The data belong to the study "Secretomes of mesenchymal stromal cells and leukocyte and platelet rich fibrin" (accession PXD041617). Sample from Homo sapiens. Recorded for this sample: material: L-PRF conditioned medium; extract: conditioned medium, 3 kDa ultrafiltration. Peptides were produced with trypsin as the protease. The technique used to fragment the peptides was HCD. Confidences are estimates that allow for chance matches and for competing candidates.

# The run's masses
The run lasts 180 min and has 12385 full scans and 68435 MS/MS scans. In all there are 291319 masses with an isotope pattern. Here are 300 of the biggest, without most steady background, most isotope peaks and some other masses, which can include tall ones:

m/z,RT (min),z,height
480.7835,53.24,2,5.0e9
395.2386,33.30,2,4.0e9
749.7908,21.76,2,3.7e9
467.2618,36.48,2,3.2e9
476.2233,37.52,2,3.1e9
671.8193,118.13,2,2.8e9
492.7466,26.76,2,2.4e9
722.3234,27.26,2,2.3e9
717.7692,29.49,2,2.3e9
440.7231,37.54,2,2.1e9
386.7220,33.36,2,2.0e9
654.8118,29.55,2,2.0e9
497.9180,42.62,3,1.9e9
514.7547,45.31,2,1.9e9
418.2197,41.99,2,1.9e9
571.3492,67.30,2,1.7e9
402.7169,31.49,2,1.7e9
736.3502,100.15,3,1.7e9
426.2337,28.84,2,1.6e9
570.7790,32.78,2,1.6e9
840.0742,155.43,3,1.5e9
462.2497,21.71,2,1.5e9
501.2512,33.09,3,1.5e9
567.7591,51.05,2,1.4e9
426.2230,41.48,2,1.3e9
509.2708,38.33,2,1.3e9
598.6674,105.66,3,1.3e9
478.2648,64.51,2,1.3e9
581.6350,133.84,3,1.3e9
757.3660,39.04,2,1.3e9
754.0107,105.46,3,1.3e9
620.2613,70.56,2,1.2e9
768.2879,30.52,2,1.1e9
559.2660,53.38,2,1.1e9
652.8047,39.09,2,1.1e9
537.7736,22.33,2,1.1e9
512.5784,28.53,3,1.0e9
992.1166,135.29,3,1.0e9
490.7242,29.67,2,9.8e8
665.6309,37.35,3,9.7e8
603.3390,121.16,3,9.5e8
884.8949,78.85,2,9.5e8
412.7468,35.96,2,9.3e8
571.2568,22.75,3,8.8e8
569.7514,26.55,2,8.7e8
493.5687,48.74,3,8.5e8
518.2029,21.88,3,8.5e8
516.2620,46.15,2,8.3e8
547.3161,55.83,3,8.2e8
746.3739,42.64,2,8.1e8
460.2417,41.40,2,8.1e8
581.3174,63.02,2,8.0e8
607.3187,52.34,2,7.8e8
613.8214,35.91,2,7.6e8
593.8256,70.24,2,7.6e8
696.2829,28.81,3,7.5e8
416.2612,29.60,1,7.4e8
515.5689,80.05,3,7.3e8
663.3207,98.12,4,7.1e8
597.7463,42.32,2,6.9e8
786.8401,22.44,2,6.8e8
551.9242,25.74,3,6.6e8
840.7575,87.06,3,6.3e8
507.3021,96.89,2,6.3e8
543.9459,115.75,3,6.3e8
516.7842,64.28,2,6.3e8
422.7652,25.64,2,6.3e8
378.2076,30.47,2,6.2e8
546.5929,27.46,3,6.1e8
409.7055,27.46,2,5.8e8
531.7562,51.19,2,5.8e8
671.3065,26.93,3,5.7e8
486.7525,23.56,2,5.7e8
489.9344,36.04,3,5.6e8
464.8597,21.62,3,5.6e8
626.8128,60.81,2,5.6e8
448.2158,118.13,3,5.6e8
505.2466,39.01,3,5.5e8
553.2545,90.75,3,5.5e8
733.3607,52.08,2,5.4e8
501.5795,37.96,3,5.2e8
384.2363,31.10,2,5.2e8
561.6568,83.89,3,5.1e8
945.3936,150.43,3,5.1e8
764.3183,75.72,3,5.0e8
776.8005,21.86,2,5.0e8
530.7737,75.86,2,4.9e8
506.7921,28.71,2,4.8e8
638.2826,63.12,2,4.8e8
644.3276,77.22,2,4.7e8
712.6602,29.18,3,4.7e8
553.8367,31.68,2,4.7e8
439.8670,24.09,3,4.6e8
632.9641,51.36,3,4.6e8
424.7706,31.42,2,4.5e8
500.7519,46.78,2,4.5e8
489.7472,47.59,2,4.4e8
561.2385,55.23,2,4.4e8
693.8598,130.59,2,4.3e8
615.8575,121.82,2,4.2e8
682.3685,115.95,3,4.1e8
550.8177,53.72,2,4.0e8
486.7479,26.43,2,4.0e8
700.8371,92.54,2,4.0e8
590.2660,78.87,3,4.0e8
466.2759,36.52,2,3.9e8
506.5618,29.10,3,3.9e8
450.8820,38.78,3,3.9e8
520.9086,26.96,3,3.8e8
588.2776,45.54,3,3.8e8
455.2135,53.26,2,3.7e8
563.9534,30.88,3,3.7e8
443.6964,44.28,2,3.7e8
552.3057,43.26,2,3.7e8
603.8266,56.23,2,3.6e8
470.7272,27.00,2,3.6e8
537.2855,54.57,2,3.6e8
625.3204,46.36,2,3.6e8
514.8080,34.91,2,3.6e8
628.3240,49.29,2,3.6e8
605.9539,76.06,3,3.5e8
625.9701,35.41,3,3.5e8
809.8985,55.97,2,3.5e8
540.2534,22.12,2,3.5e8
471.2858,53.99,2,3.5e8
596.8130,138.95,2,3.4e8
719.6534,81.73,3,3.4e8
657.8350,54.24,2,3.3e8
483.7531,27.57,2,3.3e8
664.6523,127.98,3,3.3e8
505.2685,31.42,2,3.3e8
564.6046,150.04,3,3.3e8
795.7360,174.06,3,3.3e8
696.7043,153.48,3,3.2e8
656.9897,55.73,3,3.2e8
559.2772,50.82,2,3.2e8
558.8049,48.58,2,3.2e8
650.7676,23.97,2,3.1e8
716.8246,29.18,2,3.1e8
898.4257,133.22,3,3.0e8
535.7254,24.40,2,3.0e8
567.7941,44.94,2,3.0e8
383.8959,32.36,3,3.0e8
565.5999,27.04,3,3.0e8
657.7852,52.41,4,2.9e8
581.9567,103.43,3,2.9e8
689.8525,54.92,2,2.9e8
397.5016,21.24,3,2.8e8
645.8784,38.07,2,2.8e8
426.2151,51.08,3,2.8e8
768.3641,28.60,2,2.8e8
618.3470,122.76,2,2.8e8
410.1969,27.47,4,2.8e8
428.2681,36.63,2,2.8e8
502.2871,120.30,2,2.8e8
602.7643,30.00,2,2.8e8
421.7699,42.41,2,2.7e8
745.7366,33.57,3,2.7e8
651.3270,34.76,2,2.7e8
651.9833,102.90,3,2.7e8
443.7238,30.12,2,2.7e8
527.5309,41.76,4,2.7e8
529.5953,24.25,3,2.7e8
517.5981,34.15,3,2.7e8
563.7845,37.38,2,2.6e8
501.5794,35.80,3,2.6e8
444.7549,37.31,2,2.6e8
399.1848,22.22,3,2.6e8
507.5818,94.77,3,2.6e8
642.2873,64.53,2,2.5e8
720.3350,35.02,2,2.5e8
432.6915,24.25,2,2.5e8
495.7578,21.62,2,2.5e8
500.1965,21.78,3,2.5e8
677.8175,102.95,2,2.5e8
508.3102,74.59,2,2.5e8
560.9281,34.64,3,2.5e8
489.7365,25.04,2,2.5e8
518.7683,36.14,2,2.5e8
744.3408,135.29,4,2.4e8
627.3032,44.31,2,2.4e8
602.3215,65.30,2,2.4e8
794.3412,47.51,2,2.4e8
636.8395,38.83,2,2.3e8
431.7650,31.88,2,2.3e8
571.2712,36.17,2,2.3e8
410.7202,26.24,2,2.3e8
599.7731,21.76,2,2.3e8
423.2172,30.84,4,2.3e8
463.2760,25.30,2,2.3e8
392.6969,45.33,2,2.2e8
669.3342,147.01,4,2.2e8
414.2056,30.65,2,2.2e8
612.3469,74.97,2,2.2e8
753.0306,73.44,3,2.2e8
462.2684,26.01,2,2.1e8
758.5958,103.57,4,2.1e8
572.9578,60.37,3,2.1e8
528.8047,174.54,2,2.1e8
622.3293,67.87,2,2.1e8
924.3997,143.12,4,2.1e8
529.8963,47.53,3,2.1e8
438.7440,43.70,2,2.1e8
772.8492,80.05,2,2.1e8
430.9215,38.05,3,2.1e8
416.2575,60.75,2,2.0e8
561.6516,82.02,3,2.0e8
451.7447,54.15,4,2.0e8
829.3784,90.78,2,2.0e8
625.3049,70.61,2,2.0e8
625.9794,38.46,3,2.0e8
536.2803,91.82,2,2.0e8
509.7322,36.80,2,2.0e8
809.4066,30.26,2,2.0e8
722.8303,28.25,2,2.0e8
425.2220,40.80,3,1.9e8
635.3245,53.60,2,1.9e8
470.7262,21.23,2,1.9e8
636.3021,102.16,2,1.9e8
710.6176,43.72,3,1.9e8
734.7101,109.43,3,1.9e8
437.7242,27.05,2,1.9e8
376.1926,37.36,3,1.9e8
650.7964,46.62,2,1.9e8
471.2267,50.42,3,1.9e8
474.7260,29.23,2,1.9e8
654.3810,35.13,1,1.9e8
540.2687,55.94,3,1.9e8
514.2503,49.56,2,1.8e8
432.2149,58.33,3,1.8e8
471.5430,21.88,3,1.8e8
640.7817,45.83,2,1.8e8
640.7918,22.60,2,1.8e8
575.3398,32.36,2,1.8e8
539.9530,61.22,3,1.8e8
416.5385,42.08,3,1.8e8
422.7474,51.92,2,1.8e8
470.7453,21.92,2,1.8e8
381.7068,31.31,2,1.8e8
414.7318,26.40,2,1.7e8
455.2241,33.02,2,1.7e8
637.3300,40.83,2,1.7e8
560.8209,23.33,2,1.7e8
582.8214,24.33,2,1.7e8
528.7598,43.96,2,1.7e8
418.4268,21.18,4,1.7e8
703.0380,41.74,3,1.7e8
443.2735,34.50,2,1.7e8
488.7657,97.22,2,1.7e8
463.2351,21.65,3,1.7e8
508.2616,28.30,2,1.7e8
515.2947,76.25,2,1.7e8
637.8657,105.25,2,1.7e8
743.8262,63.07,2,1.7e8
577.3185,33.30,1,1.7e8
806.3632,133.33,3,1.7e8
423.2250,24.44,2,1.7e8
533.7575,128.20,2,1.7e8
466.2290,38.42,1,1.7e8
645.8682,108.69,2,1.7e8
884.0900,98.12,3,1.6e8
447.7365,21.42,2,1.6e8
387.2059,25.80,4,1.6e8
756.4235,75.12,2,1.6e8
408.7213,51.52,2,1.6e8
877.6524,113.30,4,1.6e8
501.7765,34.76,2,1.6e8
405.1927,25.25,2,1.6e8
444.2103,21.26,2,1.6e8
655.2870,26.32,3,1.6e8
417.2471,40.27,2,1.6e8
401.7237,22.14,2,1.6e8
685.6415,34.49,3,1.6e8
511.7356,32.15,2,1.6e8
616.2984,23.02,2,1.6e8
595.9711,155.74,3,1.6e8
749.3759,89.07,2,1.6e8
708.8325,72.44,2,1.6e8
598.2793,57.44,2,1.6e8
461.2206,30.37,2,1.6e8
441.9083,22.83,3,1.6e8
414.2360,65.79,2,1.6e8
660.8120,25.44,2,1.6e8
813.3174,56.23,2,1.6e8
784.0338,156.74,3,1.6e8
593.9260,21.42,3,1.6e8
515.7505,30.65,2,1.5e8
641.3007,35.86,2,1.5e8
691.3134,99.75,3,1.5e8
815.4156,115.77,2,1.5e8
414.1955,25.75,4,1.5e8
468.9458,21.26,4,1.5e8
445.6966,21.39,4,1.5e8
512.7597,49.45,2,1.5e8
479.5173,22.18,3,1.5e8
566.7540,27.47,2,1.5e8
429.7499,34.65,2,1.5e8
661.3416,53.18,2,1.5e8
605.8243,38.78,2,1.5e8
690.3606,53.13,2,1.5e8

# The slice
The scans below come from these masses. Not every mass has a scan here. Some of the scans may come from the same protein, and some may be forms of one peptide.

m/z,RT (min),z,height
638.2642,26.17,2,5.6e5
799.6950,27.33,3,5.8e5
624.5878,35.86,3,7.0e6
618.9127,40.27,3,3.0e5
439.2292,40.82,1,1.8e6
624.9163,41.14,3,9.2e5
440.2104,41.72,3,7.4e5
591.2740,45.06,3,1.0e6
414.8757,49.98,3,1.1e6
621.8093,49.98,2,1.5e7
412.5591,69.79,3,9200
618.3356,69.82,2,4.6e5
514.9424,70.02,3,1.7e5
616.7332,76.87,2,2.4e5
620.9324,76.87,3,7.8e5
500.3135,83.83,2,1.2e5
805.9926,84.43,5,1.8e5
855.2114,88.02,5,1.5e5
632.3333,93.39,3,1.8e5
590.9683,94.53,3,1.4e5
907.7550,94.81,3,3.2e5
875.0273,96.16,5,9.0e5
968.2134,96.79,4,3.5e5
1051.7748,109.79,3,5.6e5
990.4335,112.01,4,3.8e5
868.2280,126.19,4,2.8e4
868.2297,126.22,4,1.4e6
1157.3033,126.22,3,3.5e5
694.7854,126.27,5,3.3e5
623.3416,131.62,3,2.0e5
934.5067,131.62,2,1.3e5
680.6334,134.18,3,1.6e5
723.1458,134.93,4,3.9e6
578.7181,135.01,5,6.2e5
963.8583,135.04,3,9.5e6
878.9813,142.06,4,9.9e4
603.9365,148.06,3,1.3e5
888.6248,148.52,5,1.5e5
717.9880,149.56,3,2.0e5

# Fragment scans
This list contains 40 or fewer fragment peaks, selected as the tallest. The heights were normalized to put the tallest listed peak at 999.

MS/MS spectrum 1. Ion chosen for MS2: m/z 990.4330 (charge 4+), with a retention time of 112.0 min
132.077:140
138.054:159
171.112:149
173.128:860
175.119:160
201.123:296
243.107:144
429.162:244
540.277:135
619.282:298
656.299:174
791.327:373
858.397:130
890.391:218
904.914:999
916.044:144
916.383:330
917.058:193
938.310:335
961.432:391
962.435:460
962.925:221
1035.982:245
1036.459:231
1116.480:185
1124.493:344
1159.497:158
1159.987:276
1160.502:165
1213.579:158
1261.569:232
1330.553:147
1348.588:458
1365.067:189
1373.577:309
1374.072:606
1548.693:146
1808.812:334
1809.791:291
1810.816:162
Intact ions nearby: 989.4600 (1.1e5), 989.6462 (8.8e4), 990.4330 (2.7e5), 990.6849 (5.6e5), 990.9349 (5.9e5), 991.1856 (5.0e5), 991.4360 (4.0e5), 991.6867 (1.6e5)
Explained peaks:
* 171.11 = GL internal
* 173.13 = a2
* 175.12 = y1
* 201.12 = b2
* 243.11 = NQ internal
* 429.16 = PTDD internal
* 540.28 = b6-H2O
* 619.28 = y4
* 791.33 = y6
* 858.40 = b9
* 890.39 = y7
* 904.91 = y15^2
* 916.04 = y23^3
* 916.38 = y23^3 13C
* 961.43 = y8
* 962.44 = y16^2
* 1035.98 = y17^2
* 1124.49 = y9
* 1159.50 = y19^2
* 1213.58 = b12
* 1261.57 = y10
* 1348.59 = y11
* 1365.07 = y23-NH3^2
* 1373.58 = y23^2
* 1374.07 = y23^2 13C
* 1548.69 = y13
* 1808.81 = y15
Best hit: TVGNSVNEGLNQPTDDSC(+57.02)FDPYTVSHYAVGDEWER - 0.90
From: Fibronectin (FN1, P02751)

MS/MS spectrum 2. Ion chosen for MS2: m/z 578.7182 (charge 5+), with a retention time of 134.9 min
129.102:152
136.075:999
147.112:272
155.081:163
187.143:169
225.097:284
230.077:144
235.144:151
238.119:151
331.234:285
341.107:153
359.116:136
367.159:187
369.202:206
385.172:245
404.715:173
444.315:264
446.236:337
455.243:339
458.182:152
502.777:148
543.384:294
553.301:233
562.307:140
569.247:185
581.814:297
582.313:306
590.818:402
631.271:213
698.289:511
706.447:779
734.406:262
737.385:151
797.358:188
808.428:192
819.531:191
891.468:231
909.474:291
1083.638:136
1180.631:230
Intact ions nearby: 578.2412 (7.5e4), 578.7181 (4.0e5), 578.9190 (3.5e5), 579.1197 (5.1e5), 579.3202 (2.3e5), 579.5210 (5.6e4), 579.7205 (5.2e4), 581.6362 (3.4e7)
Explained peaks:
* 129.10 = y1-H2O
* 136.08 = imm Y
* 147.11 = y1
* 155.08 = PG internal
* 331.23 = y3
* 369.20 = b7^2
* 385.17 = EPGT internal
* 404.72 = b8^2
* 444.32 = y4
* 446.24 = b9-H2O^2
* 455.24 = b9^2
* 502.78 = b10-H2O^2
* 543.38 = y5
* 553.30 = b11-H2O^2
* 562.31 = b11^2
* 581.81 = b12-H2O^2
* 582.31 = b12-H2O^2 13C
* 590.82 = b12^2
* 706.45 = y6
* 734.41 = y13^2
* 737.39 = b7
* 808.43 = b8
* 819.53 = y7
* 891.47 = b9-H2O
* 909.47 = b9
* 1083.64 = y9
* 1180.63 = b12
Best hit: PRPGVTEATITGLEPGTEYTIYVIALK - 0.99
From: Fibronectin (FN1, P02751)

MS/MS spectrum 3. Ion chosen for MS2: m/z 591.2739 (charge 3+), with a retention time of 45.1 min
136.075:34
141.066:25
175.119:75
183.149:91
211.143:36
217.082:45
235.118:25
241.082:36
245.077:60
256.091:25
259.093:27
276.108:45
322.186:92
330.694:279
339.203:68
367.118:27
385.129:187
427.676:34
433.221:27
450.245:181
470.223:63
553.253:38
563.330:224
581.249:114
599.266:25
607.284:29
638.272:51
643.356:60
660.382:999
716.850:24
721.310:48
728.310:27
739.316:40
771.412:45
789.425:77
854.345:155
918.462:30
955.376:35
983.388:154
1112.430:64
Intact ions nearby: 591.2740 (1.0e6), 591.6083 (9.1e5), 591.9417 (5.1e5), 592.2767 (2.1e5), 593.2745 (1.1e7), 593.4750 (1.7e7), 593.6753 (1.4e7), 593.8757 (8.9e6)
Explained peaks:
* 175.12 = y1
* 183.15 = PL-CO internal
* 211.14 = PL internal
* 217.08 = TD internal
* 235.12 = HP internal
* 241.08 = EE-H2O internal
* 245.08 = DE internal
* 259.09 = EE internal
* 322.19 = y2
* 330.69 = y5^2
* 339.20 = PLQ internal
* 367.12 = b3-H2O
* 385.13 = b3
* 427.68 = b8^2
* 433.22 = y3-NH3
* 450.25 = y3
* 470.22 = PVGTD internal
* 553.25 = a5
* 563.33 = y4
* 581.25 = b5
* 599.27 = PVGTDE internal
* 638.27 = b6
* 643.36 = y5-NH3
* 660.38 = y5
* 721.31 = b7-H2O
* 739.32 = b7
* 771.41 = y6-H2O
* 789.43 = y6
* 854.35 = b8
* 918.46 = y7
* 983.39 = b9
* 1112.43 = b10
Best hit: SC(+57.02)HPVGTDEEPLQFR - 0.99
From: Fibronectin (FN1, P02751)

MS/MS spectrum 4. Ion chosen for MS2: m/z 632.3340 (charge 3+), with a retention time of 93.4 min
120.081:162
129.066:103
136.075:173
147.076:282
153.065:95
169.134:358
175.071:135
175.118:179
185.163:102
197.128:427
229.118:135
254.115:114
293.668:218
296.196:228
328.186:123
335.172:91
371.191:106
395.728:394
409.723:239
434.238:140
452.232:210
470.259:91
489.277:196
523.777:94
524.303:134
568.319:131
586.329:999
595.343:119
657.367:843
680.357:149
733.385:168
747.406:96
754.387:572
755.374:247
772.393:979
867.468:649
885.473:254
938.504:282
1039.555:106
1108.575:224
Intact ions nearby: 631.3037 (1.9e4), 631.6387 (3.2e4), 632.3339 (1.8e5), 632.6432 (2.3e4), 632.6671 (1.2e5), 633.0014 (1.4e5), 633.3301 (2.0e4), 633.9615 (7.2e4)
Explained peaks: none made
Best hit: no peptide assigned

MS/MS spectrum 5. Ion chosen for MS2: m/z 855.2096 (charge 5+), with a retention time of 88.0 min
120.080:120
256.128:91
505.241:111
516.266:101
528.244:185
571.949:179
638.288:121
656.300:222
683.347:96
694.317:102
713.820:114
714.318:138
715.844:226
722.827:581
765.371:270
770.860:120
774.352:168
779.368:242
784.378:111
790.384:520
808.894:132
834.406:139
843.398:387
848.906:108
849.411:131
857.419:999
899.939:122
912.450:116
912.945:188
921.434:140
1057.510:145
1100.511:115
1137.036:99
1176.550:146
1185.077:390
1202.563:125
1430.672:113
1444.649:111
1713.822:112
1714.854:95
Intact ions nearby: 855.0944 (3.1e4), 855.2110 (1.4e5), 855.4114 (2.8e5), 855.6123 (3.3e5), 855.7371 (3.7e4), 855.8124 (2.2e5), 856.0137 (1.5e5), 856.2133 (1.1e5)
Explained peaks: none made
Best hit: unidentified

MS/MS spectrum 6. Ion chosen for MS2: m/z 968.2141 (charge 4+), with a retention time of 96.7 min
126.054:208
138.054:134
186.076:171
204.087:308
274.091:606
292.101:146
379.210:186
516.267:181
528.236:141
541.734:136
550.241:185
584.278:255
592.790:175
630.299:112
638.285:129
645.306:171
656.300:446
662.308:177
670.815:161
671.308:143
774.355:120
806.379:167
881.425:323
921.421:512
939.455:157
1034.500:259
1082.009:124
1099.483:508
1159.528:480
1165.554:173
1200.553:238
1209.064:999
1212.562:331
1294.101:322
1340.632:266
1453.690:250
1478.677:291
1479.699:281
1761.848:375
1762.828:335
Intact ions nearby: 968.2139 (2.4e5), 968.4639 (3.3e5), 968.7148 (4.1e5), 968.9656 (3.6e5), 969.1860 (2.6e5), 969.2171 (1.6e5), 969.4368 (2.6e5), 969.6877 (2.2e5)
Explained peaks:
* 379.21 = y3
* 516.27 = y4
* 541.73 = b11-NH3^2
* 550.24 = b11^2
* 645.31 = y5
* 662.31 = b13-NH3^2
* 670.82 = b13^2
* 774.36 = y6
* 806.38 = y22^3
* 881.43 = y15^2
* 921.42 = y7
* 1034.50 = y8
* 1099.48 = b11
* 1165.55 = y9
* 1200.55 = y22-NH3^2
* 1209.06 = y22^2
* 1212.56 = b12
* 1340.63 = b13
* 1453.69 = b14
* 1478.68 = y12
* 1761.85 = y15
Best hit: VTHPGYDTGNGIQLPGTSGQQPSVGQQMIFEEHGFR - 0.90
From: Fibronectin (FN1, P02751)

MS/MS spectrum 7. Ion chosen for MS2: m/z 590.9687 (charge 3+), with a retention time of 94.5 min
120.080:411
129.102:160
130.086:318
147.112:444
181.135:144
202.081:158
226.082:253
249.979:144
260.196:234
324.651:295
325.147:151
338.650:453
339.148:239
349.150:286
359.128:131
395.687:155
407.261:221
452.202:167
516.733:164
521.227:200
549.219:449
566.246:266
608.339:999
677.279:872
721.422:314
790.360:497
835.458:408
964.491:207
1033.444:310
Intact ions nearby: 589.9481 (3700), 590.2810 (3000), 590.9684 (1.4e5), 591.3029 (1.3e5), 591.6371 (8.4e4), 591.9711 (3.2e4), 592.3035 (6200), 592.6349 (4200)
Explained peaks:
* 120.08 = imm F
* 129.10 = y1-H2O
* 130.09 = y1-NH3
* 147.11 = y1
* 202.08 = SN internal
* 226.08 = b2-NH3
* 260.20 = y2
* 338.65 = b5-H2O^2
* 349.15 = SNF internal
* 395.69 = b6-NH3^2
* 407.26 = y3
* 452.20 = WHQ internal
* 516.73 = b8-H2O^2
* 549.22 = b4-NH3
* 566.25 = b4
* 608.34 = y5
* 677.28 = b5-NH3
* 721.42 = y6
* 790.36 = b6-NH3
* 835.46 = y7
* 1033.44 = b8-NH3
Best hit: QNWHQLENLSNFIK - 0.99
From: Calponin-2 (CNN2, Q99439)

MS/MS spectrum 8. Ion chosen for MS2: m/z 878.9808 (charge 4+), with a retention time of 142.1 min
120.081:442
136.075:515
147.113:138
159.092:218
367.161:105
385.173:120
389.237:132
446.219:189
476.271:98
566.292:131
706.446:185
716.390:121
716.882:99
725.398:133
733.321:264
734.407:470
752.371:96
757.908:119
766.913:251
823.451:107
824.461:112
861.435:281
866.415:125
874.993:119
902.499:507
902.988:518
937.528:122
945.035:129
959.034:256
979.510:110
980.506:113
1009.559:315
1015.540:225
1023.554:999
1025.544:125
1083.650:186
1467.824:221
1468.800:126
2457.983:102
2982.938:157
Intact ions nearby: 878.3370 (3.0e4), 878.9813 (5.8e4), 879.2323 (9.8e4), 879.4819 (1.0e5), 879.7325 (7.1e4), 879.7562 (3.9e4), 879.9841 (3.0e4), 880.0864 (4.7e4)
Explained peaks: none made
Best hit: unidentified

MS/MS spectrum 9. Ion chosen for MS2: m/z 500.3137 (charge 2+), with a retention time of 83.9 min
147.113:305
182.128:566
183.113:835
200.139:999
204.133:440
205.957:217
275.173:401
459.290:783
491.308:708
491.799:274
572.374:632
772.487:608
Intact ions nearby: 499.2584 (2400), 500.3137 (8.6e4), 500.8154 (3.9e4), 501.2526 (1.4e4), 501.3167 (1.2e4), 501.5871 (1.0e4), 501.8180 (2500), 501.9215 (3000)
Explained peaks:
* 147.11 = y1
* 200.14 = a2
* 204.13 = y2
* 275.17 = y3
* 459.29 = y5
* 491.31 = precursor-H2O^2
* 491.80 = precursor-NH3^2
* 572.37 = y6
* 772.49 = y8
Best hit: QVSLLALAGK - 0.99
From: Calponin-2 (CNN2, Q99439)

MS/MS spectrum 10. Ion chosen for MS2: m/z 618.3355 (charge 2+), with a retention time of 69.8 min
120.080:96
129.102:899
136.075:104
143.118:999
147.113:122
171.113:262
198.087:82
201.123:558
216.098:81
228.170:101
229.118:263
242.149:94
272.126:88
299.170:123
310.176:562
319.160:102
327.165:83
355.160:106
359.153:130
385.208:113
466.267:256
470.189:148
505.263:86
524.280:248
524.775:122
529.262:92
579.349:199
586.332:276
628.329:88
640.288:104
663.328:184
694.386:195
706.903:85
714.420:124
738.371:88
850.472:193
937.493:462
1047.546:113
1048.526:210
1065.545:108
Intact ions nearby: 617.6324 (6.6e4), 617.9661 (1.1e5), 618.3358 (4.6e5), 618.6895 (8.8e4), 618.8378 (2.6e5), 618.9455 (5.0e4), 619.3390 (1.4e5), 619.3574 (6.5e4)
Explained peaks:
* 136.08 = imm Y
* 143.12 = a2
* 171.11 = b2
* 198.09 = QS-H2O internal
* 201.12 = DI-CO internal
* 216.10 = QS internal
* 228.17 = VK internal
* 229.12 = DI internal
* 242.15 = LQ internal
* 272.13 = GVD internal
* 299.17 = b3
* 310.18 = y2
* 359.15 = SGVD internal
* 385.21 = GVDI internal
* 466.27 = y4
* 524.28 = b6-H2O
* 524.78 = y10-NH3^2
* 579.35 = y5
* 640.29 = b7-NH3
* 694.39 = y6
* 850.47 = y8
* 937.49 = y9
* 1047.55 = y10-H2O
* 1048.53 = y10-NH3
* 1065.55 = y10
Best hit: GLQSGVDIGVKY - 0.99
From: Calponin-2 (CNN2, Q99439)

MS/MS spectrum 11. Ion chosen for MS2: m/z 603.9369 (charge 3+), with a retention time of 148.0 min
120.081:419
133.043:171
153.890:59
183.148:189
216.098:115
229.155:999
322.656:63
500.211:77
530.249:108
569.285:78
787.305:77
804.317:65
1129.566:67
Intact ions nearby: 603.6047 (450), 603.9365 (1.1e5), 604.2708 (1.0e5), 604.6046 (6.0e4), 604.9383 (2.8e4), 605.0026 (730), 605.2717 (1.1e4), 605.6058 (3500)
Explained peaks:
* 120.08 = imm F
* 133.04 = imm C(cam)
* 216.10 = b2
* 229.16 = y2
* 530.25 = b5
* 787.31 = b7-NH3
* 804.32 = b7
Best hit: TNTNVNC(+57.02)PIEC(+57.02)FMPL - 0.90
From: Fibronectin (FN1, P02751)

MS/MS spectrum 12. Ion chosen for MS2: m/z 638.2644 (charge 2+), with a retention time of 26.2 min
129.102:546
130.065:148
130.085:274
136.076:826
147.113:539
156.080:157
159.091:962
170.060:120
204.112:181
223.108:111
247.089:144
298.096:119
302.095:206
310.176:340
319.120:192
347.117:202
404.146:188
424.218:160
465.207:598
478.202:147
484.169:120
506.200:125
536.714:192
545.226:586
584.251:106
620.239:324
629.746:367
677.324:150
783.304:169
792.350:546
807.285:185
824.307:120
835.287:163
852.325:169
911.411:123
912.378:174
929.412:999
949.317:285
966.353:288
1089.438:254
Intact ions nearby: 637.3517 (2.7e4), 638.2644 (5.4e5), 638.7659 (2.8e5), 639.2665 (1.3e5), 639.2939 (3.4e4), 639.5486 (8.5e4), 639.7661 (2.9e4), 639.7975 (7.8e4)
Explained peaks:
* 129.10 = y1-H2O
* 130.09 = y1-NH3
* 136.08 = imm Y
* 147.11 = y1
* 159.09 = imm W
* 298.10 = C(+57.02)H internal
* 310.18 = y2
* 319.12 = a2
* 347.12 = b2
* 424.22 = y3
* 465.21 = y8^2
* 536.71 = y9-NH3^2
* 545.23 = y9^2
* 629.75 = precursor-NH3^2
* 677.32 = y6
* 792.35 = y7
* 835.29 = b7-NH3
* 911.41 = y8-H2O
* 912.38 = y8-NH3
* 929.41 = y8
* 949.32 = b8-NH3
* 966.35 = b8
* 1089.44 = y9
Best hit: WC(+57.02)HDN(-17.03)GVNYK - 0.70
From: Fibronectin (FN1, P02751), if the peptide is right

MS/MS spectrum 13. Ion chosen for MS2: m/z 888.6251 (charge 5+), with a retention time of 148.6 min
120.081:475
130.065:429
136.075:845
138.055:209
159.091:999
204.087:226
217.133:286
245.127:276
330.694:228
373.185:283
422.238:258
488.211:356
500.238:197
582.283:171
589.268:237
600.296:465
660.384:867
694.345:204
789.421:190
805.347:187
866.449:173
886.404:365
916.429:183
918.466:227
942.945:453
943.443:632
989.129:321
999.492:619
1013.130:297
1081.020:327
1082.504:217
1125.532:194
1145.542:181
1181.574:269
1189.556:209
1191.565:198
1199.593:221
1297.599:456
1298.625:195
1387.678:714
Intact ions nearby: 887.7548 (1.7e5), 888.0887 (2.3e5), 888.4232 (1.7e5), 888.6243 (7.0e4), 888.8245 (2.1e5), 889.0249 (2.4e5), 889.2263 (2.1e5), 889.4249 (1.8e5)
Against scan 3, the neutral mass is about 2667.29 Da heavier. Recurring here: scan 3's y5, y5^2, y6 and y7.
Explained peaks:
* 120.08 = imm F
* 136.08 = imm Y
* 159.09 = imm W
* 217.13 = PF-CO internal
* 245.13 = PF internal
* 330.69 = y5^2
* 373.19 = PFQ internal
* 488.21 = PFQD internal
* 582.28 = b6-H2O
* 600.30 = b6
* 660.38 = y5
* 694.35 = y12^2
* 789.42 = y6
* 886.40 = y15^2
* 916.43 = b9
* 918.47 = y7
* 942.95 = y16^2
* 943.44 = y16^2 13C
* 989.13 = y25^3
* 999.49 = y17^2
* 1081.02 = y18^2
* 1145.54 = y19^2
* 1191.57 = y10
* 1199.59 = b12-H2O
* 1387.68 = y12
Best hit: TGQEALSQTTISWAPFQDTSEYIISC(+57.02)HPVGTDEEPLQFR - 0.90
From: Fibronectin (FN1, P02751)

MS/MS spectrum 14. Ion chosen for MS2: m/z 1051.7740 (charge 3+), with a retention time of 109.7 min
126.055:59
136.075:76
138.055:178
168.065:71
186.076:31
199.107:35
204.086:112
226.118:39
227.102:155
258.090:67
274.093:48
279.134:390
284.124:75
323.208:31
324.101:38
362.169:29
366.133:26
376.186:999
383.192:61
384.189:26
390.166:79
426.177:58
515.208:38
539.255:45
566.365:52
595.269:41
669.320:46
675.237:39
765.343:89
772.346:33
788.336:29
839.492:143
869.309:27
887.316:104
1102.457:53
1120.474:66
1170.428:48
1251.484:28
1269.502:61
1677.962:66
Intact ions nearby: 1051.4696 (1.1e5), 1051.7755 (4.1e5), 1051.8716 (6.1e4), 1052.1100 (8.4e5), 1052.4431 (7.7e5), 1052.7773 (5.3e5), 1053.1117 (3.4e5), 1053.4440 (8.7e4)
Explained peaks:
* 136.08 = imm Y
* 199.11 = PE-CO internal
* 226.12 = PQ internal
* 227.10 = PE internal
* 258.09 = C(+57.02)P internal
* 279.13 = y2
* 284.12 = PGE internal
* 324.10 = b2
* 376.19 = y3
* 383.19 = PGEV internal
* 384.19 = PQGT internal
* 390.17 = PEY internal
* 515.21 = PSGTGD internal
* 539.26 = y4
* 595.27 = PDPGEV internal
* 765.34 = y6
* 788.34 = b7-H2O
* 1102.46 = b11-H2O
* 1120.47 = b11
Best hit: YC(+57.02)PQGTVADGAPSGTGDC(+57.02)PDPGEVPEYPPY - 0.60
From: Calponin-2 (CNN2, Q99439), if the peptide is right

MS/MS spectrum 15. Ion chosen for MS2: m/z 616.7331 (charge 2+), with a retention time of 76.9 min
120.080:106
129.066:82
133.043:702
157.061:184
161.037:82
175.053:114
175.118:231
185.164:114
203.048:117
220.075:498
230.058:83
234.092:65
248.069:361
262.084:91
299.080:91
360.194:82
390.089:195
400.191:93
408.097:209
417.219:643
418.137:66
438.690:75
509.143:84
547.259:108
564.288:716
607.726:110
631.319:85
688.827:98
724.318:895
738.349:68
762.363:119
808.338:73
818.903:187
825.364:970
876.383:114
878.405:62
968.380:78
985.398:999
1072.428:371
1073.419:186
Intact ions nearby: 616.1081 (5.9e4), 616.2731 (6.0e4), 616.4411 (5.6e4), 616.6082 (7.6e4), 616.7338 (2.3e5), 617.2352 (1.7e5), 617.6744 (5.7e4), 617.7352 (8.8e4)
Explained peaks:
* 120.08 = imm F
* 133.04 = a1
* 175.12 = y1
* 220.08 = a2
* 230.06 = b2-H2O
* 234.09 = C(+57.02)T-CO internal
* 248.07 = b2
* 262.08 = C(+57.02)T internal
* 360.19 = y3
* 390.09 = b3-H2O
* 400.19 = y4-NH3
* 408.10 = b3
* 417.22 = y4
* 509.14 = b4
* 547.26 = y5-NH3
* 564.29 = y5
* 607.73 = precursor-H2O^2
* 724.32 = y6
* 808.34 = y7-NH3
* 825.36 = y7
* 985.40 = y8
* 1072.43 = y9
Best hit: C(+57.02)SC(+57.02)TC(+57.02)FGGQR - 0.99
From: Fibronectin (FN1, P02751)

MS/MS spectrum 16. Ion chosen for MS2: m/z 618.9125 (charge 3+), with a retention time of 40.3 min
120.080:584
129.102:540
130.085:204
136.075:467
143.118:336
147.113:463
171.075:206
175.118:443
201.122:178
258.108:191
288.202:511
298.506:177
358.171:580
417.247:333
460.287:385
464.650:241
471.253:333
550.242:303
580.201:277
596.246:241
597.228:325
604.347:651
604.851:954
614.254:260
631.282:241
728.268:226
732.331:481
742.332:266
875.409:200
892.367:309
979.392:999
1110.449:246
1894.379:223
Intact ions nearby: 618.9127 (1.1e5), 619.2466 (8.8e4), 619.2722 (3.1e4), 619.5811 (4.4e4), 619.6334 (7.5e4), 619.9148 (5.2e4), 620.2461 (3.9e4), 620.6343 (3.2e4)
Explained peaks:
* 129.10 = y1-H2O
* 130.09 = y1-NH3
* 147.11 = y1
* 171.08 = y4-NH3^2
* 358.17 = y4
* 471.25 = y5
* 596.25 = b6-H2O
* 597.23 = b6-NH3
* 614.25 = b6
* 631.28 = y6
* 728.27 = b7-NH3
* 732.33 = y7
* 892.37 = y8
* 979.39 = y9
* 1110.45 = y10
Best hit: QGENGQMMSC(+57.02)TC(+57.02)LGN(-17.03)GK - 0.70
From: Fibronectin (FN1, P02751), if the peptide is right

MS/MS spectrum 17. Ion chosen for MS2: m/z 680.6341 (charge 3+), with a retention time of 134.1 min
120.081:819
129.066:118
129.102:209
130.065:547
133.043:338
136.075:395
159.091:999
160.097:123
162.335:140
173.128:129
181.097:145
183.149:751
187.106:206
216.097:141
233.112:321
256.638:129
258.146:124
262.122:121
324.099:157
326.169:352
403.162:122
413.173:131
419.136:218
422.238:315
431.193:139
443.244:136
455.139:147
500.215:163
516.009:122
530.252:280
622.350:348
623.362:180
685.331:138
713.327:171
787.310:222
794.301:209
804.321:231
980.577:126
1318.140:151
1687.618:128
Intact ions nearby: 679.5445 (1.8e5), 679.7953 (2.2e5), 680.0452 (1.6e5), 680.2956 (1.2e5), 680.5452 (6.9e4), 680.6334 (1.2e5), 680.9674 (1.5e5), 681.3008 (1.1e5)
Compared with scan 11, the neutral mass is about 230.09 Da heavier. Recurring here: that scan's b2, b5 and b7.
Explained peaks:
* 120.08 = imm F
* 133.04 = imm C(cam)
* 216.10 = b2
* 233.11 = y2
* 326.17 = PLD internal
* 403.16 = IEC(+57.02) internal
* 413.17 = b4-H2O
* 431.19 = b4
* 443.24 = y4
* 455.14 = C(+57.02)FM(+15.99) internal
* 500.22 = C(+57.02)PIE internal
* 530.25 = b5
* 787.31 = b7-NH3
* 804.32 = b7
Best hit: TNTNVNC(+57.02)PIEC(+57.02)FM(+15.99)PLDV - 0.85 or TNTNVNC(+57.02)P(+15.99)IEC(+57.02)FMPLDV - 0.05
Positional isomers that this scan does not fully resolve.
From: Fibronectin (FN1, P02751)

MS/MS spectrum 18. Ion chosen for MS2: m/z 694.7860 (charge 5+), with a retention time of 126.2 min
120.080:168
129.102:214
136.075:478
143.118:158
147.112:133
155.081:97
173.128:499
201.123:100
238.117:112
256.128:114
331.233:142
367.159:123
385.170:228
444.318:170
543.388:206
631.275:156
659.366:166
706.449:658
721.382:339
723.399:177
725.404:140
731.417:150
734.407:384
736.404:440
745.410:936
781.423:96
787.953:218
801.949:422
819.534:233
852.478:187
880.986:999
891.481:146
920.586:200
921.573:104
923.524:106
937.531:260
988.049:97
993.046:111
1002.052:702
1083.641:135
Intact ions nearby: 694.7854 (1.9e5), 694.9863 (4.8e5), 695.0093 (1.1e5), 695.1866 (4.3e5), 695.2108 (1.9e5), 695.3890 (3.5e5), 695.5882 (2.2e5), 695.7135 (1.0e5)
Against scan 2, the neutral mass is about 580.34 Da heavier. Recurring here: that scan's y1, y3, y4, y5, y6, y7, y9 and y13^2. Moved by the same mass, divided by the ion's charge: scan 2's b7^2 to 659.37 (b12^2 here), b9^2 to 745.41 (b14^2 here), b11^2 to 852.48 (b16^2 here), b12^2 to 880.99 (b17^2 here).
Explained peaks:
* 129.10 = y1-H2O
* 136.08 = imm Y
* 147.11 = y1
* 155.08 = PG internal
* 201.12 = a2
* 238.12 = PGT-H2O internal
* 256.13 = PGT internal
* 331.23 = y3
* 385.17 = EPGT internal
* 444.32 = y4
* 543.39 = y5
* 659.37 = b12^2
* 706.45 = y6
* 725.40 = y13-H2O^2
* 734.41 = y13^2
* 736.40 = b14-H2O^2
* 745.41 = b14^2
* 801.95 = b15^2
* 819.53 = y7
* 852.48 = b16^2
* 880.99 = b17^2
* 920.59 = y8
* 937.53 = b18^2
* 993.05 = b19-H2O^2
* 1002.05 = b19^2
* 1083.64 = y9
Best hit: EVVPRPRPGVTEATITGLEPGTEYTIYVIALK - 0.90
From: Fibronectin (FN1, P02751)

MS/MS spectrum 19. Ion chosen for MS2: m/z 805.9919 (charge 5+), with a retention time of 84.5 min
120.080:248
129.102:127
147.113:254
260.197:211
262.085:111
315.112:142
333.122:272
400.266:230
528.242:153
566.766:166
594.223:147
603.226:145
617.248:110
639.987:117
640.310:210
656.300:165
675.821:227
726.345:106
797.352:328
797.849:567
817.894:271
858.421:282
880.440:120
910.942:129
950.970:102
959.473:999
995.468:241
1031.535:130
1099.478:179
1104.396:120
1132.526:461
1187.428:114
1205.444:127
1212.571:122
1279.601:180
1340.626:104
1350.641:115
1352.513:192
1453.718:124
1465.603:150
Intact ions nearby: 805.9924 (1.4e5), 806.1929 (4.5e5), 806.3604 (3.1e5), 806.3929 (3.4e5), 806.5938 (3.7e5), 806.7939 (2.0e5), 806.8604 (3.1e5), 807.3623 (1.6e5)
Against scan 6, the neutral mass is about 156.10 Da heavier. Recurring here: scan 6's b11, b12, b13 and b14. Moved by the same mass, divided by the ion's charge: scan 6's y15^2 to 959.47 (y16^2 here), y22^3 to 858.42 (y23^3 here).
Explained peaks:
* 120.08 = imm F
* 528.24 = PGTSGQ internal
* 639.99 = y16^3
* 817.89 = y13^2
* 858.42 = y23^3
* 910.94 = y15^2
* 950.97 = y16-NH3^2
* 959.47 = y16^2
* 1099.48 = b11
* 1212.57 = b12
* 1340.63 = b13
* 1453.72 = b14
Best hit: VTHPGYDTGNGIQLPGTSGQQPSVGQQMIFEEHGFRR - 0.60
From: Fibronectin (FN1, P02751), if the peptide is right

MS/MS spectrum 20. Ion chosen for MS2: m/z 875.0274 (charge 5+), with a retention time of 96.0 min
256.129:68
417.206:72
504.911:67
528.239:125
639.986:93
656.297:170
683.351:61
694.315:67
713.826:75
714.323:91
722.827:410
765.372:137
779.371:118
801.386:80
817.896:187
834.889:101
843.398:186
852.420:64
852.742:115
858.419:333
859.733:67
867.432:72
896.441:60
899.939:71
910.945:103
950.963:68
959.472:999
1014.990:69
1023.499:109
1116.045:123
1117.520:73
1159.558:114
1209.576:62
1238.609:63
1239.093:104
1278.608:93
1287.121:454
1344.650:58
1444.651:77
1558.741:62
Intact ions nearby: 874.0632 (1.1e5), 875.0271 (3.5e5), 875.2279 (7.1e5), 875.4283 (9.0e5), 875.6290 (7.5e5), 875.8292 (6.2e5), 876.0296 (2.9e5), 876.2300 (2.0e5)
Explained peaks:
* 256.13 = PGT internal
* 528.24 = PGTSGQ internal
* 639.99 = y16^3
* 683.35 = b6
* 694.32 = b13^2
* 713.83 = b14-H2O^2
* 714.32 = b14-NH3^2
* 722.83 = b14^2
* 779.37 = b15^2
* 817.90 = y13^2
* 834.89 = b16-NH3^2
* 843.40 = b16^2
* 858.42 = y23^3
* 867.43 = y14^2
* 899.94 = b17^2
* 910.95 = y15^2
* 950.96 = y16-NH3^2
* 959.47 = y16^2
* 1014.99 = y17-NH3^2
* 1023.50 = y17^2
* 1116.05 = y19^2
* 1159.56 = y20^2
* 1278.61 = y23-NH3^2
* 1287.12 = y23^2
* 1444.65 = b14
Best hit: TPFVTHPGYDTGNGIQLPGTSGQQPSVGQQMIFEEHGFRR - 0.90
From: Fibronectin (FN1, P02751)

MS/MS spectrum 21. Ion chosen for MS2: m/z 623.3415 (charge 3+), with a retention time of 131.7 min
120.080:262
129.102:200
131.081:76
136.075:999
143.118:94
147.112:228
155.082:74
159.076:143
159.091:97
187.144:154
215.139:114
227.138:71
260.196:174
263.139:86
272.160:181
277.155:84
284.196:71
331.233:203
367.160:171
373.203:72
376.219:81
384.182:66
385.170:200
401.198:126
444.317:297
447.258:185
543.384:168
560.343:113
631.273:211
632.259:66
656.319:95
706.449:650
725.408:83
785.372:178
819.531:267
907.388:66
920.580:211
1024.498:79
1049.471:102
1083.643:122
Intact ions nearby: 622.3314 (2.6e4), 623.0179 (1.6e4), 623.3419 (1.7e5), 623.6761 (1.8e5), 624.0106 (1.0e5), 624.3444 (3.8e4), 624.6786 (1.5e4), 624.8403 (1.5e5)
Against scan 2, the neutral mass is about 1021.55 Da lighter. Shared peaks include scan 2's y1, y3, y4, y5, y6, y7 and y9. Shifted by that mass: that scan's b12 to 159.08 (b2 here).
Explained peaks:
* 129.10 = y1-H2O
* 131.08 = a2
* 136.08 = imm Y
* 147.11 = y1
* 155.08 = PG internal
* 159.08 = b2
* 187.14 = TI-CO internal
* 215.14 = TI internal
* 260.20 = y2
* 263.14 = YV internal
* 272.16 = b3
* 277.16 = IY internal
* 284.20 = VIA internal
* 331.23 = y3
* 385.17 = EPGT internal
* 401.20 = b4
* 444.32 = y4
* 447.26 = YVIA internal
* 543.38 = y5
* 656.32 = b7
* 706.45 = y6
* 725.41 = y13-H2O^2
* 785.37 = b8
* 819.53 = y7
* 920.58 = y8
* 1049.47 = b10
* 1083.64 = y9
Best hit: TGLEPGTEYTIYVIALK - 0.99
From: Fibronectin (FN1, P02751)

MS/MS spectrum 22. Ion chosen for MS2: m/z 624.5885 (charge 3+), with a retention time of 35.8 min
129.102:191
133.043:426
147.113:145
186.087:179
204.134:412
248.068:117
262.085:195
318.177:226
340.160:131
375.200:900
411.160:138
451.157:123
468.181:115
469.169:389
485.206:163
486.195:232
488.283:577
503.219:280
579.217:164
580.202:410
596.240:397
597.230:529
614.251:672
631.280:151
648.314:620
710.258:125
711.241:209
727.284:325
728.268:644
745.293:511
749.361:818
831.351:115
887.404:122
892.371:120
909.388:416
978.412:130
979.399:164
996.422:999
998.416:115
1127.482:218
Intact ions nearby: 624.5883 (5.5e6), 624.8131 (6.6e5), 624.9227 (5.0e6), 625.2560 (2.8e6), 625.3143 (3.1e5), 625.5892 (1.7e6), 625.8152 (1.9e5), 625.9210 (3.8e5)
Explained peaks:
* 129.10 = y1-H2O
* 133.04 = imm C(cam)
* 147.11 = y1
* 186.09 = b2
* 204.13 = y2
* 248.07 = SC(+57.02) internal
* 262.09 = C(+57.02)T internal
* 318.18 = y3
* 375.20 = y4
* 411.16 = b4-H2O
* 468.18 = b5-H2O
* 469.17 = b5-NH3
* 486.20 = b5
* 488.28 = y5
* 596.24 = b6-H2O
* 597.23 = b6-NH3
* 614.25 = b6
* 631.28 = y6-NH3
* 648.31 = y6
* 727.28 = b7-H2O
* 728.27 = b7-NH3
* 745.29 = b7
* 749.36 = y7
* 892.37 = y8-NH3
* 909.39 = y8
* 978.41 = y9-H2O
* 979.40 = y9-NH3
* 996.42 = y9
Best hit: QGENGQMMSC(+57.02)TC(+57.02)LGNGK - 0.99
From: Fibronectin (FN1, P02751)

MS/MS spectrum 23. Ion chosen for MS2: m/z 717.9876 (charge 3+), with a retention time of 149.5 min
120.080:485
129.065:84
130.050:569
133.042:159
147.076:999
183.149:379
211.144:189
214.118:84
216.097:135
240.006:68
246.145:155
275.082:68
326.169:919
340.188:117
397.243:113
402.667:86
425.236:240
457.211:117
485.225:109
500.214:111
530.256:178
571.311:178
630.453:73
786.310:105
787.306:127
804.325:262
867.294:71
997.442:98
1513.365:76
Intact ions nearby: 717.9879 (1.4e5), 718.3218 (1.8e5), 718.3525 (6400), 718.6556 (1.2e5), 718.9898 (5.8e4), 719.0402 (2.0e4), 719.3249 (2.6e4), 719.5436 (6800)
Against scan 11, this peptide measures about 342.15 Da heavier. The peaks in common include that scan's b2, b5 and b7. Moved by the same mass: that scan's y2 to 571.31 (y5 here).
Explained peaks:
* 120.08 = imm F
* 129.07 = y1-H2O
* 130.05 = y1-NH3
* 133.04 = imm C(cam)
* 147.08 = y1
* 183.15 = PI-CO internal
* 211.14 = PI internal
* 214.12 = NV internal
* 216.10 = b2
* 246.15 = y2
* 275.08 = NC(+57.02) internal
* 326.17 = PLD internal
* 340.19 = PIE internal
* 425.24 = PLDV internal
* 457.21 = MPLD internal
* 500.21 = C(+57.02)PIE internal
* 530.26 = b5
* 571.31 = y5
* 786.31 = b7-H2O
* 787.31 = b7-NH3
* 804.33 = b7
* 997.44 = b9-NH3
Best hit: TNTNVNC(+57.02)PIEC(+57.02)FMPLDVQ - 0.90
From: Fibronectin (FN1, P02751)

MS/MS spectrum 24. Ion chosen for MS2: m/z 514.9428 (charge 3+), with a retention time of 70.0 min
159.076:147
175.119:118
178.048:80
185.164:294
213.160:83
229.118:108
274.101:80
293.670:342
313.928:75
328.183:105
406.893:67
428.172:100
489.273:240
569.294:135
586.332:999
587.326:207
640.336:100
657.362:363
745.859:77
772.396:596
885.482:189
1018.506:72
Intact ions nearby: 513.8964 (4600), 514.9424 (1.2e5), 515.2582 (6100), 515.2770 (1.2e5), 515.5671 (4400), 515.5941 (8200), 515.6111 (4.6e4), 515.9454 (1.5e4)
Explained peaks:
* 159.08 = AS internal
* 175.12 = y1
* 185.16 = a2
* 213.16 = b2
* 229.12 = ID internal
* 274.10 = DAS internal
* 293.67 = y5^2
* 328.18 = b3
* 489.27 = y4
* 569.29 = b6-H2O
* 586.33 = y5
* 640.34 = b7-H2O
* 657.36 = y6
* 772.40 = y7
* 885.48 = y8
Best hit: VIDASTAIDAPSNLR - 0.99
From: Fibronectin (FN1, P02751)

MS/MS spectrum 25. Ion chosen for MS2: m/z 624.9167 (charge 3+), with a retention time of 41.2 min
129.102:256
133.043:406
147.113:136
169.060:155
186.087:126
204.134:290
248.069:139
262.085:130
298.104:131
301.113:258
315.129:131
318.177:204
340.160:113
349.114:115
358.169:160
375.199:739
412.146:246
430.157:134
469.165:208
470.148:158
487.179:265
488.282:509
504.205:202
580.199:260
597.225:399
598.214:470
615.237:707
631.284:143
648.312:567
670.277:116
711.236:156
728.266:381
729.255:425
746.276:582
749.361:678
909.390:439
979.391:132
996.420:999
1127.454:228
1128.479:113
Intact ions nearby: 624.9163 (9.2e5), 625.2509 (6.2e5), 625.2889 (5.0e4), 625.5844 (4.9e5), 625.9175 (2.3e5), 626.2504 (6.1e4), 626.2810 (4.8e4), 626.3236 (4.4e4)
Against scan 22, this peptide measures about 0.98 Da heavier. Recurring here: scan 22's y2, y3, y4, y5, y6, y7, y8 and y9. Moved by the same mass: that scan's b5 to 487.18, b6 to 615.24, b7 to 746.28.
Explained peaks:
* 129.10 = y1-H2O
* 133.04 = imm C(cam)
* 147.11 = y1
* 169.06 = b2-NH3
* 186.09 = b2
* 204.13 = y2
* 248.07 = SC(+57.02) internal
* 262.09 = C(+57.02)T internal
* 298.10 = b3-NH3
* 301.11 = N(+0.98)GQ internal
* 315.13 = b3
* 318.18 = y3
* 349.11 = SC(+57.02)T internal
* 358.17 = y4-NH3
* 375.20 = y4
* 412.15 = b4-H2O
* 430.16 = b4
* 469.17 = b5-H2O
* 470.15 = b5-NH3
* 487.18 = b5
* 488.28 = y5
* 597.23 = b6-H2O
* 598.21 = b6-NH3
* 615.24 = b6
* 631.28 = y6-NH3
* 648.31 = y6
* 728.27 = b7-H2O
* 729.26 = b7-NH3
* 746.28 = b7
* 749.36 = y7
* 909.39 = y8
* 979.39 = y9-NH3
* 996.42 = y9
* 1127.45 = y10
Best hit: QGEN(+0.98)GQMMSC(+57.02)TC(+57.02)LGNGK - 0.95
From: Fibronectin (FN1, P02751)

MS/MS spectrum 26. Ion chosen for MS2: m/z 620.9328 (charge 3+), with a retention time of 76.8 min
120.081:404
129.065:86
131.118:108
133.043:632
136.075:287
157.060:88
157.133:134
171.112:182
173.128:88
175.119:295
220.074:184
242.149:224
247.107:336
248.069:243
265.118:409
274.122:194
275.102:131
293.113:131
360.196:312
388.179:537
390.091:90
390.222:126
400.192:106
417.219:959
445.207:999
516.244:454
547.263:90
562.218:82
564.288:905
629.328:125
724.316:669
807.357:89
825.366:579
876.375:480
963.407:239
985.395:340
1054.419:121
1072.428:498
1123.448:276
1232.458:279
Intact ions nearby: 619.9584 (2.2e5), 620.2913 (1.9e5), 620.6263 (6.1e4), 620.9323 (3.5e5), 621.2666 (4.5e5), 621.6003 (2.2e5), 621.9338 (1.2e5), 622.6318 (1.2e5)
Compared with scan 15, the neutral mass is about 628.32 Da heavier. The two peak together, so the shorter may have broken off the longer in the ion source. Shared peaks include that scan's y1, y3, y4, y5, y6, y7, y8 and y9.
Explained peaks:
* 120.08 = imm F
* 129.07 = GA internal
* 133.04 = imm C(cam)
* 136.08 = imm Y
* 171.11 = LG internal
* 175.12 = y1
* 220.07 = C(+57.02)S-CO internal
* 242.15 = LGA internal
* 247.11 = a2
* 248.07 = C(+57.02)S internal
* 274.12 = IC(+57.02) internal
* 275.10 = b2
* 360.20 = y3
* 400.19 = y4-NH3
* 417.22 = y4
* 445.21 = b4
* 516.24 = b5
* 547.26 = y5-NH3
* 564.29 = y5
* 629.33 = b6
* 724.32 = y6
* 807.36 = y7-H2O
* 825.37 = y7
* 985.40 = y8
* 1054.42 = y9-H2O
* 1072.43 = y9
* 1232.46 = y10
Best hit: (-18.01)-EYLGAIC(+57.02)SC(+57.02)TC(+57.02)FGGQR - 0.55
From: Fibronectin (FN1, P02751), if the peptide is right

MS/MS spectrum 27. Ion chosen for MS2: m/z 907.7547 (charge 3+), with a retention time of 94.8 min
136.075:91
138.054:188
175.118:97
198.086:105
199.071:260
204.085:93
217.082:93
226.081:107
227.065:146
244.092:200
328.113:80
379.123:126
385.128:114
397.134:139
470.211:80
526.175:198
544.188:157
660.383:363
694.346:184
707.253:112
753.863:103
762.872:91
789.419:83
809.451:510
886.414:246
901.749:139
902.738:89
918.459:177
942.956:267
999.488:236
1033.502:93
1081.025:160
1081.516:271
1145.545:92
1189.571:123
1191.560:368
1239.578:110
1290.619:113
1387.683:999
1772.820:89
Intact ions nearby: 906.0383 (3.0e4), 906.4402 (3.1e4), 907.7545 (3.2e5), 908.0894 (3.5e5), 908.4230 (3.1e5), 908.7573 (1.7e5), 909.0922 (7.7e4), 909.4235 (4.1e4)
Relative to scan 3, the neutral mass is about 949.44 Da heavier. Recurring here: scan 3's y1, y5, y6 and y7.
Explained peaks:
* 136.08 = imm Y
* 175.12 = y1
* 199.07 = DT-H2O internal
* 217.08 = DT internal
* 226.08 = b2-H2O
* 227.07 = b2-NH3
* 244.09 = b2
* 328.11 = b3-NH3
* 385.13 = SC(+57.02)H internal
* 544.19 = b5-NH3
* 660.38 = y5
* 694.35 = y12^2
* 707.25 = b6-NH3
* 753.86 = y13-H2O^2
* 762.87 = y13^2
* 789.42 = y6
* 886.41 = y15^2
* 901.75 = precursor-H2O^3
* 918.46 = y7
* 942.96 = y16^2
* 999.49 = y17^2
* 1033.50 = y8
* 1081.03 = y18^2
* 1145.55 = y19^2
* 1191.56 = y10
* 1239.58 = y21^2
* 1290.62 = y11
* 1387.68 = y12
Best hit: QDTSEYIISC(+57.02)HPVGTDEEPLQFR - 0.99
From: Fibronectin (FN1, P02751)

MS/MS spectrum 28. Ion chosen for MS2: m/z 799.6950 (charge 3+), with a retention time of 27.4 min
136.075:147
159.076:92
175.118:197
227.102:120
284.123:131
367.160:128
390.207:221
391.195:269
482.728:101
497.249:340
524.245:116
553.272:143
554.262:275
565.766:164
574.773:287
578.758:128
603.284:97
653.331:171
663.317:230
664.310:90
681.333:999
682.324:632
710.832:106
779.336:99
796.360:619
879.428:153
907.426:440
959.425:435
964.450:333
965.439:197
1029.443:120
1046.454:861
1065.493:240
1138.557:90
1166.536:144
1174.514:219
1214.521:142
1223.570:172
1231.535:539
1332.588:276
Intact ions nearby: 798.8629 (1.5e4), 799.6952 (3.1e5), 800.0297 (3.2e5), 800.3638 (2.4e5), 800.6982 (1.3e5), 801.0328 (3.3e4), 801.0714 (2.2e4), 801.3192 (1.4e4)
Explained peaks:
* 136.08 = imm Y
* 159.08 = GT internal
* 175.12 = y1
* 227.10 = EP internal
* 284.12 = GEP internal
* 390.21 = y3
* 482.73 = b10^2
* 497.25 = b5
* 524.25 = b11-H2O^2
* 553.27 = y4
* 574.77 = b12-H2O^2
* 578.76 = y9-H2O^2
* 603.28 = b13-H2O^2
* 663.32 = b7-H2O
* 664.31 = b7-NH3
* 681.33 = b7
* 682.32 = y5
* 710.83 = b15-H2O^2
* 779.34 = y6-NH3
* 796.36 = y6
* 879.43 = a9
* 907.43 = b9
* 959.43 = y7
* 964.45 = b10
* 1029.44 = y8-NH3
* 1046.45 = y8
* 1065.49 = b11
* 1138.56 = a12
* 1166.54 = b12
* 1174.51 = y9
* 1214.52 = y10-NH3
* 1223.57 = b13
* 1231.54 = y10
* 1332.59 = y11
Best hit: RPGGEPSPEGTTGQSYNQ(+0.98)YSQR - 0.50 or RPGGEPSPEGTTGQSYNQYSQ(+0.98)R - 0.45
Positional isomers that this scan does not fully resolve.
From: Fibronectin (FN1, P02751)

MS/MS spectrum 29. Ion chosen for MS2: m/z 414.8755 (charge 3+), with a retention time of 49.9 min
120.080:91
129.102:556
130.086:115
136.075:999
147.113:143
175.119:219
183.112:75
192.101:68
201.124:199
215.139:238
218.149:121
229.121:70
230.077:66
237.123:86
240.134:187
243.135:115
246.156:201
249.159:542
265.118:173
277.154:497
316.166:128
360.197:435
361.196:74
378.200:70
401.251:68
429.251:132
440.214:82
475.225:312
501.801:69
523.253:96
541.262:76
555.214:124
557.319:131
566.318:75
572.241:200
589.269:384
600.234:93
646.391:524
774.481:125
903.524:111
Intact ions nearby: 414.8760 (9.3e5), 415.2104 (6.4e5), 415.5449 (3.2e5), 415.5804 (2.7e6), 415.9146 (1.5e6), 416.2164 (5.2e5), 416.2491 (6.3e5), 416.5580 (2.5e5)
Explained peaks:
* 136.08 = imm Y
* 175.12 = y1
* 215.14 = TL internal
* 230.08 = ND internal
* 237.12 = YT-CO internal
* 246.16 = y2
* 249.16 = a2
* 265.12 = YT internal
* 277.15 = b2
* 360.20 = y3
* 378.20 = LYT internal
* 440.21 = b3
* 475.23 = y4
* 523.25 = b4-H2O
* 541.26 = b4
* 572.24 = y5-NH3
* 589.27 = y5
Best hit: YLYTLNDNAR - 0.99
From: Fibronectin (FN1, P02751)

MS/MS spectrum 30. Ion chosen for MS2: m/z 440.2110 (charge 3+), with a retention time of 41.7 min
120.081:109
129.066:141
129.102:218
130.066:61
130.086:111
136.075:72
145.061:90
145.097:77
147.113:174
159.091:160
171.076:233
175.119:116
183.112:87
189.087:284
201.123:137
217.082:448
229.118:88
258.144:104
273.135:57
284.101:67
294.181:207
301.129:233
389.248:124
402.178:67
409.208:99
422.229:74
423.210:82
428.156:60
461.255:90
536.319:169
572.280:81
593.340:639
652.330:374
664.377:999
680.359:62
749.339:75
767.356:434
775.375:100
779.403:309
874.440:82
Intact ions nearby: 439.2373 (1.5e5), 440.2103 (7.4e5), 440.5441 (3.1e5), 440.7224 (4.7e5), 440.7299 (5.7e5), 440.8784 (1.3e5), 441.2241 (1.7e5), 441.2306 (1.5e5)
Explained peaks:
* 129.10 = y1-H2O
* 130.09 = y1-NH3
* 136.08 = imm Y
* 145.06 = b1
* 147.11 = y1
* 159.09 = imm W
* 258.14 = y2-NH3
* 461.26 = y3
* 572.28 = y4-NH3
* 775.38 = y6
* 874.44 = y7
Best hit: (+43.01)-TYHVGEQWQK - 0.35
From: Fibronectin (FN1, P02751), if the peptide is right

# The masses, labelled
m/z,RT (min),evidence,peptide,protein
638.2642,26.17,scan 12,WC(+57.02)HDN(-17.03)GVNYK (uncertain),"FN1, if the peptide is right"
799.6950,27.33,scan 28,RPGGEPSPEGTTGQSYNQ(+0.98)YSQR (site uncertain),FN1
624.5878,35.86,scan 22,QGENGQMMSC(+57.02)TC(+57.02)LGNGK,FN1
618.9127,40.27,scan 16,QGENGQMMSC(+57.02)TC(+57.02)LGN(-17.03)GK (uncertain),"FN1, if the peptide is right"
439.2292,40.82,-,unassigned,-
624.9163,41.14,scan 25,QGEN(+0.98)GQMMSC(+57.02)TC(+57.02)LGNGK,FN1
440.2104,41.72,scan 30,(+43.01)-TYHVGEQWQK (only a guess),"FN1, if the peptide is right"
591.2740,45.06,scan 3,SC(+57.02)HPVGTDEEPLQFR,FN1
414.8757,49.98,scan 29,YLYTLNDNAR,FN1
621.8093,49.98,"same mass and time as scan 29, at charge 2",YLYTLNDNAR,FN1
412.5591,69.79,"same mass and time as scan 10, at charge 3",GLQSGVDIGVKY,CNN2
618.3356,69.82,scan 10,GLQSGVDIGVKY,CNN2
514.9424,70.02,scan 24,VIDASTAIDAPSNLR,FN1
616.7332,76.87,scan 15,C(+57.02)SC(+57.02)TC(+57.02)FGGQR,FN1
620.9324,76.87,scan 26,(-18.01)-EYLGAIC(+57.02)SC(+57.02)TC(+57.02)FGGQR (uncertain),"FN1, if the peptide is right"
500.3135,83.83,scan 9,QVSLLALAGK,CNN2
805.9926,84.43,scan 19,VTHPGYDTGNGIQLPGTSGQQPSVGQQMIFEEHGFRR (uncertain),"FN1, if the peptide is right"
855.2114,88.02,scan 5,unassigned,-
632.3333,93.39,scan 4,unassigned,-
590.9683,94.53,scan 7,QNWHQLENLSNFIK,CNN2
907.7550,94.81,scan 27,QDTSEYIISC(+57.02)HPVGTDEEPLQFR,FN1
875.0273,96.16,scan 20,TPFVTHPGYDTGNGIQLPGTSGQQPSVGQQMIFEEHGFRR,FN1
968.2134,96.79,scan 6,VTHPGYDTGNGIQLPGTSGQQPSVGQQMIFEEHGFR,FN1
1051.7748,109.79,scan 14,YC(+57.02)PQGTVADGAPSGTGDC(+57.02)PDPGEVPEYPPY (uncertain),"CNN2, if the peptide is right"
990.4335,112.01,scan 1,TVGNSVNEGLNQPTDDSC(+57.02)FDPYTVSHYAVGDEWER,FN1
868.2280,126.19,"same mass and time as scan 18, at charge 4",EVVPRPRPGVTEATITGLEPGTEYTIYVIALK,FN1
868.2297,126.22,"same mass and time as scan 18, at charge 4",EVVPRPRPGVTEATITGLEPGTEYTIYVIALK,FN1
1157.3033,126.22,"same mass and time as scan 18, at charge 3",EVVPRPRPGVTEATITGLEPGTEYTIYVIALK,FN1
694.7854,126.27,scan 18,EVVPRPRPGVTEATITGLEPGTEYTIYVIALK,FN1
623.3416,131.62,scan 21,TGLEPGTEYTIYVIALK,FN1
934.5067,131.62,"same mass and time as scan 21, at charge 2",TGLEPGTEYTIYVIALK,FN1
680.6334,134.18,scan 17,TNTNVNC(+57.02)PIEC(+57.02)FM(+15.99)PLDV (site uncertain),FN1
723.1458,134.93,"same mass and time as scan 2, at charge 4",PRPGVTEATITGLEPGTEYTIYVIALK,FN1
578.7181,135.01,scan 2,PRPGVTEATITGLEPGTEYTIYVIALK,FN1
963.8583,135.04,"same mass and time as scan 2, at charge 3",PRPGVTEATITGLEPGTEYTIYVIALK,FN1
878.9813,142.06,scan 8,unassigned,-
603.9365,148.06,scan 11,TNTNVNC(+57.02)PIEC(+57.02)FMPL,FN1
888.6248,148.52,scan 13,TGQEALSQTTISWAPFQDTSEYIISC(+57.02)HPVGTDEEPLQFR,FN1
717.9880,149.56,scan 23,TNTNVNC(+57.02)PIEC(+57.02)FMPLDVQ,FN1

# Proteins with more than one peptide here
- Scans 1, 2, 3, 6, 11, 13, 15, 17, 18, 20, 21, 22, 23, 24, 25, 27, 28 and 29: 17 peptides of Fibronectin (FN1, P02751). These scans cover residues 1973-1982, 1987-2001, 2037-2068, 2111-2150, 2202-2240, 2280-2314, 2358-2374, 2408-2417, 2426-2447 and 2452-2469 of its 2477 residues. Scans 12, 16, 19, 26 and 30 may belong here too.
- Scans 7, 9 and 10: 3 peptides of Calponin-2 (CNN2, Q99439). These scans cover residues 80-93, 121-130 and 135-146 of its 309 residues. Scan 14 may belong here too.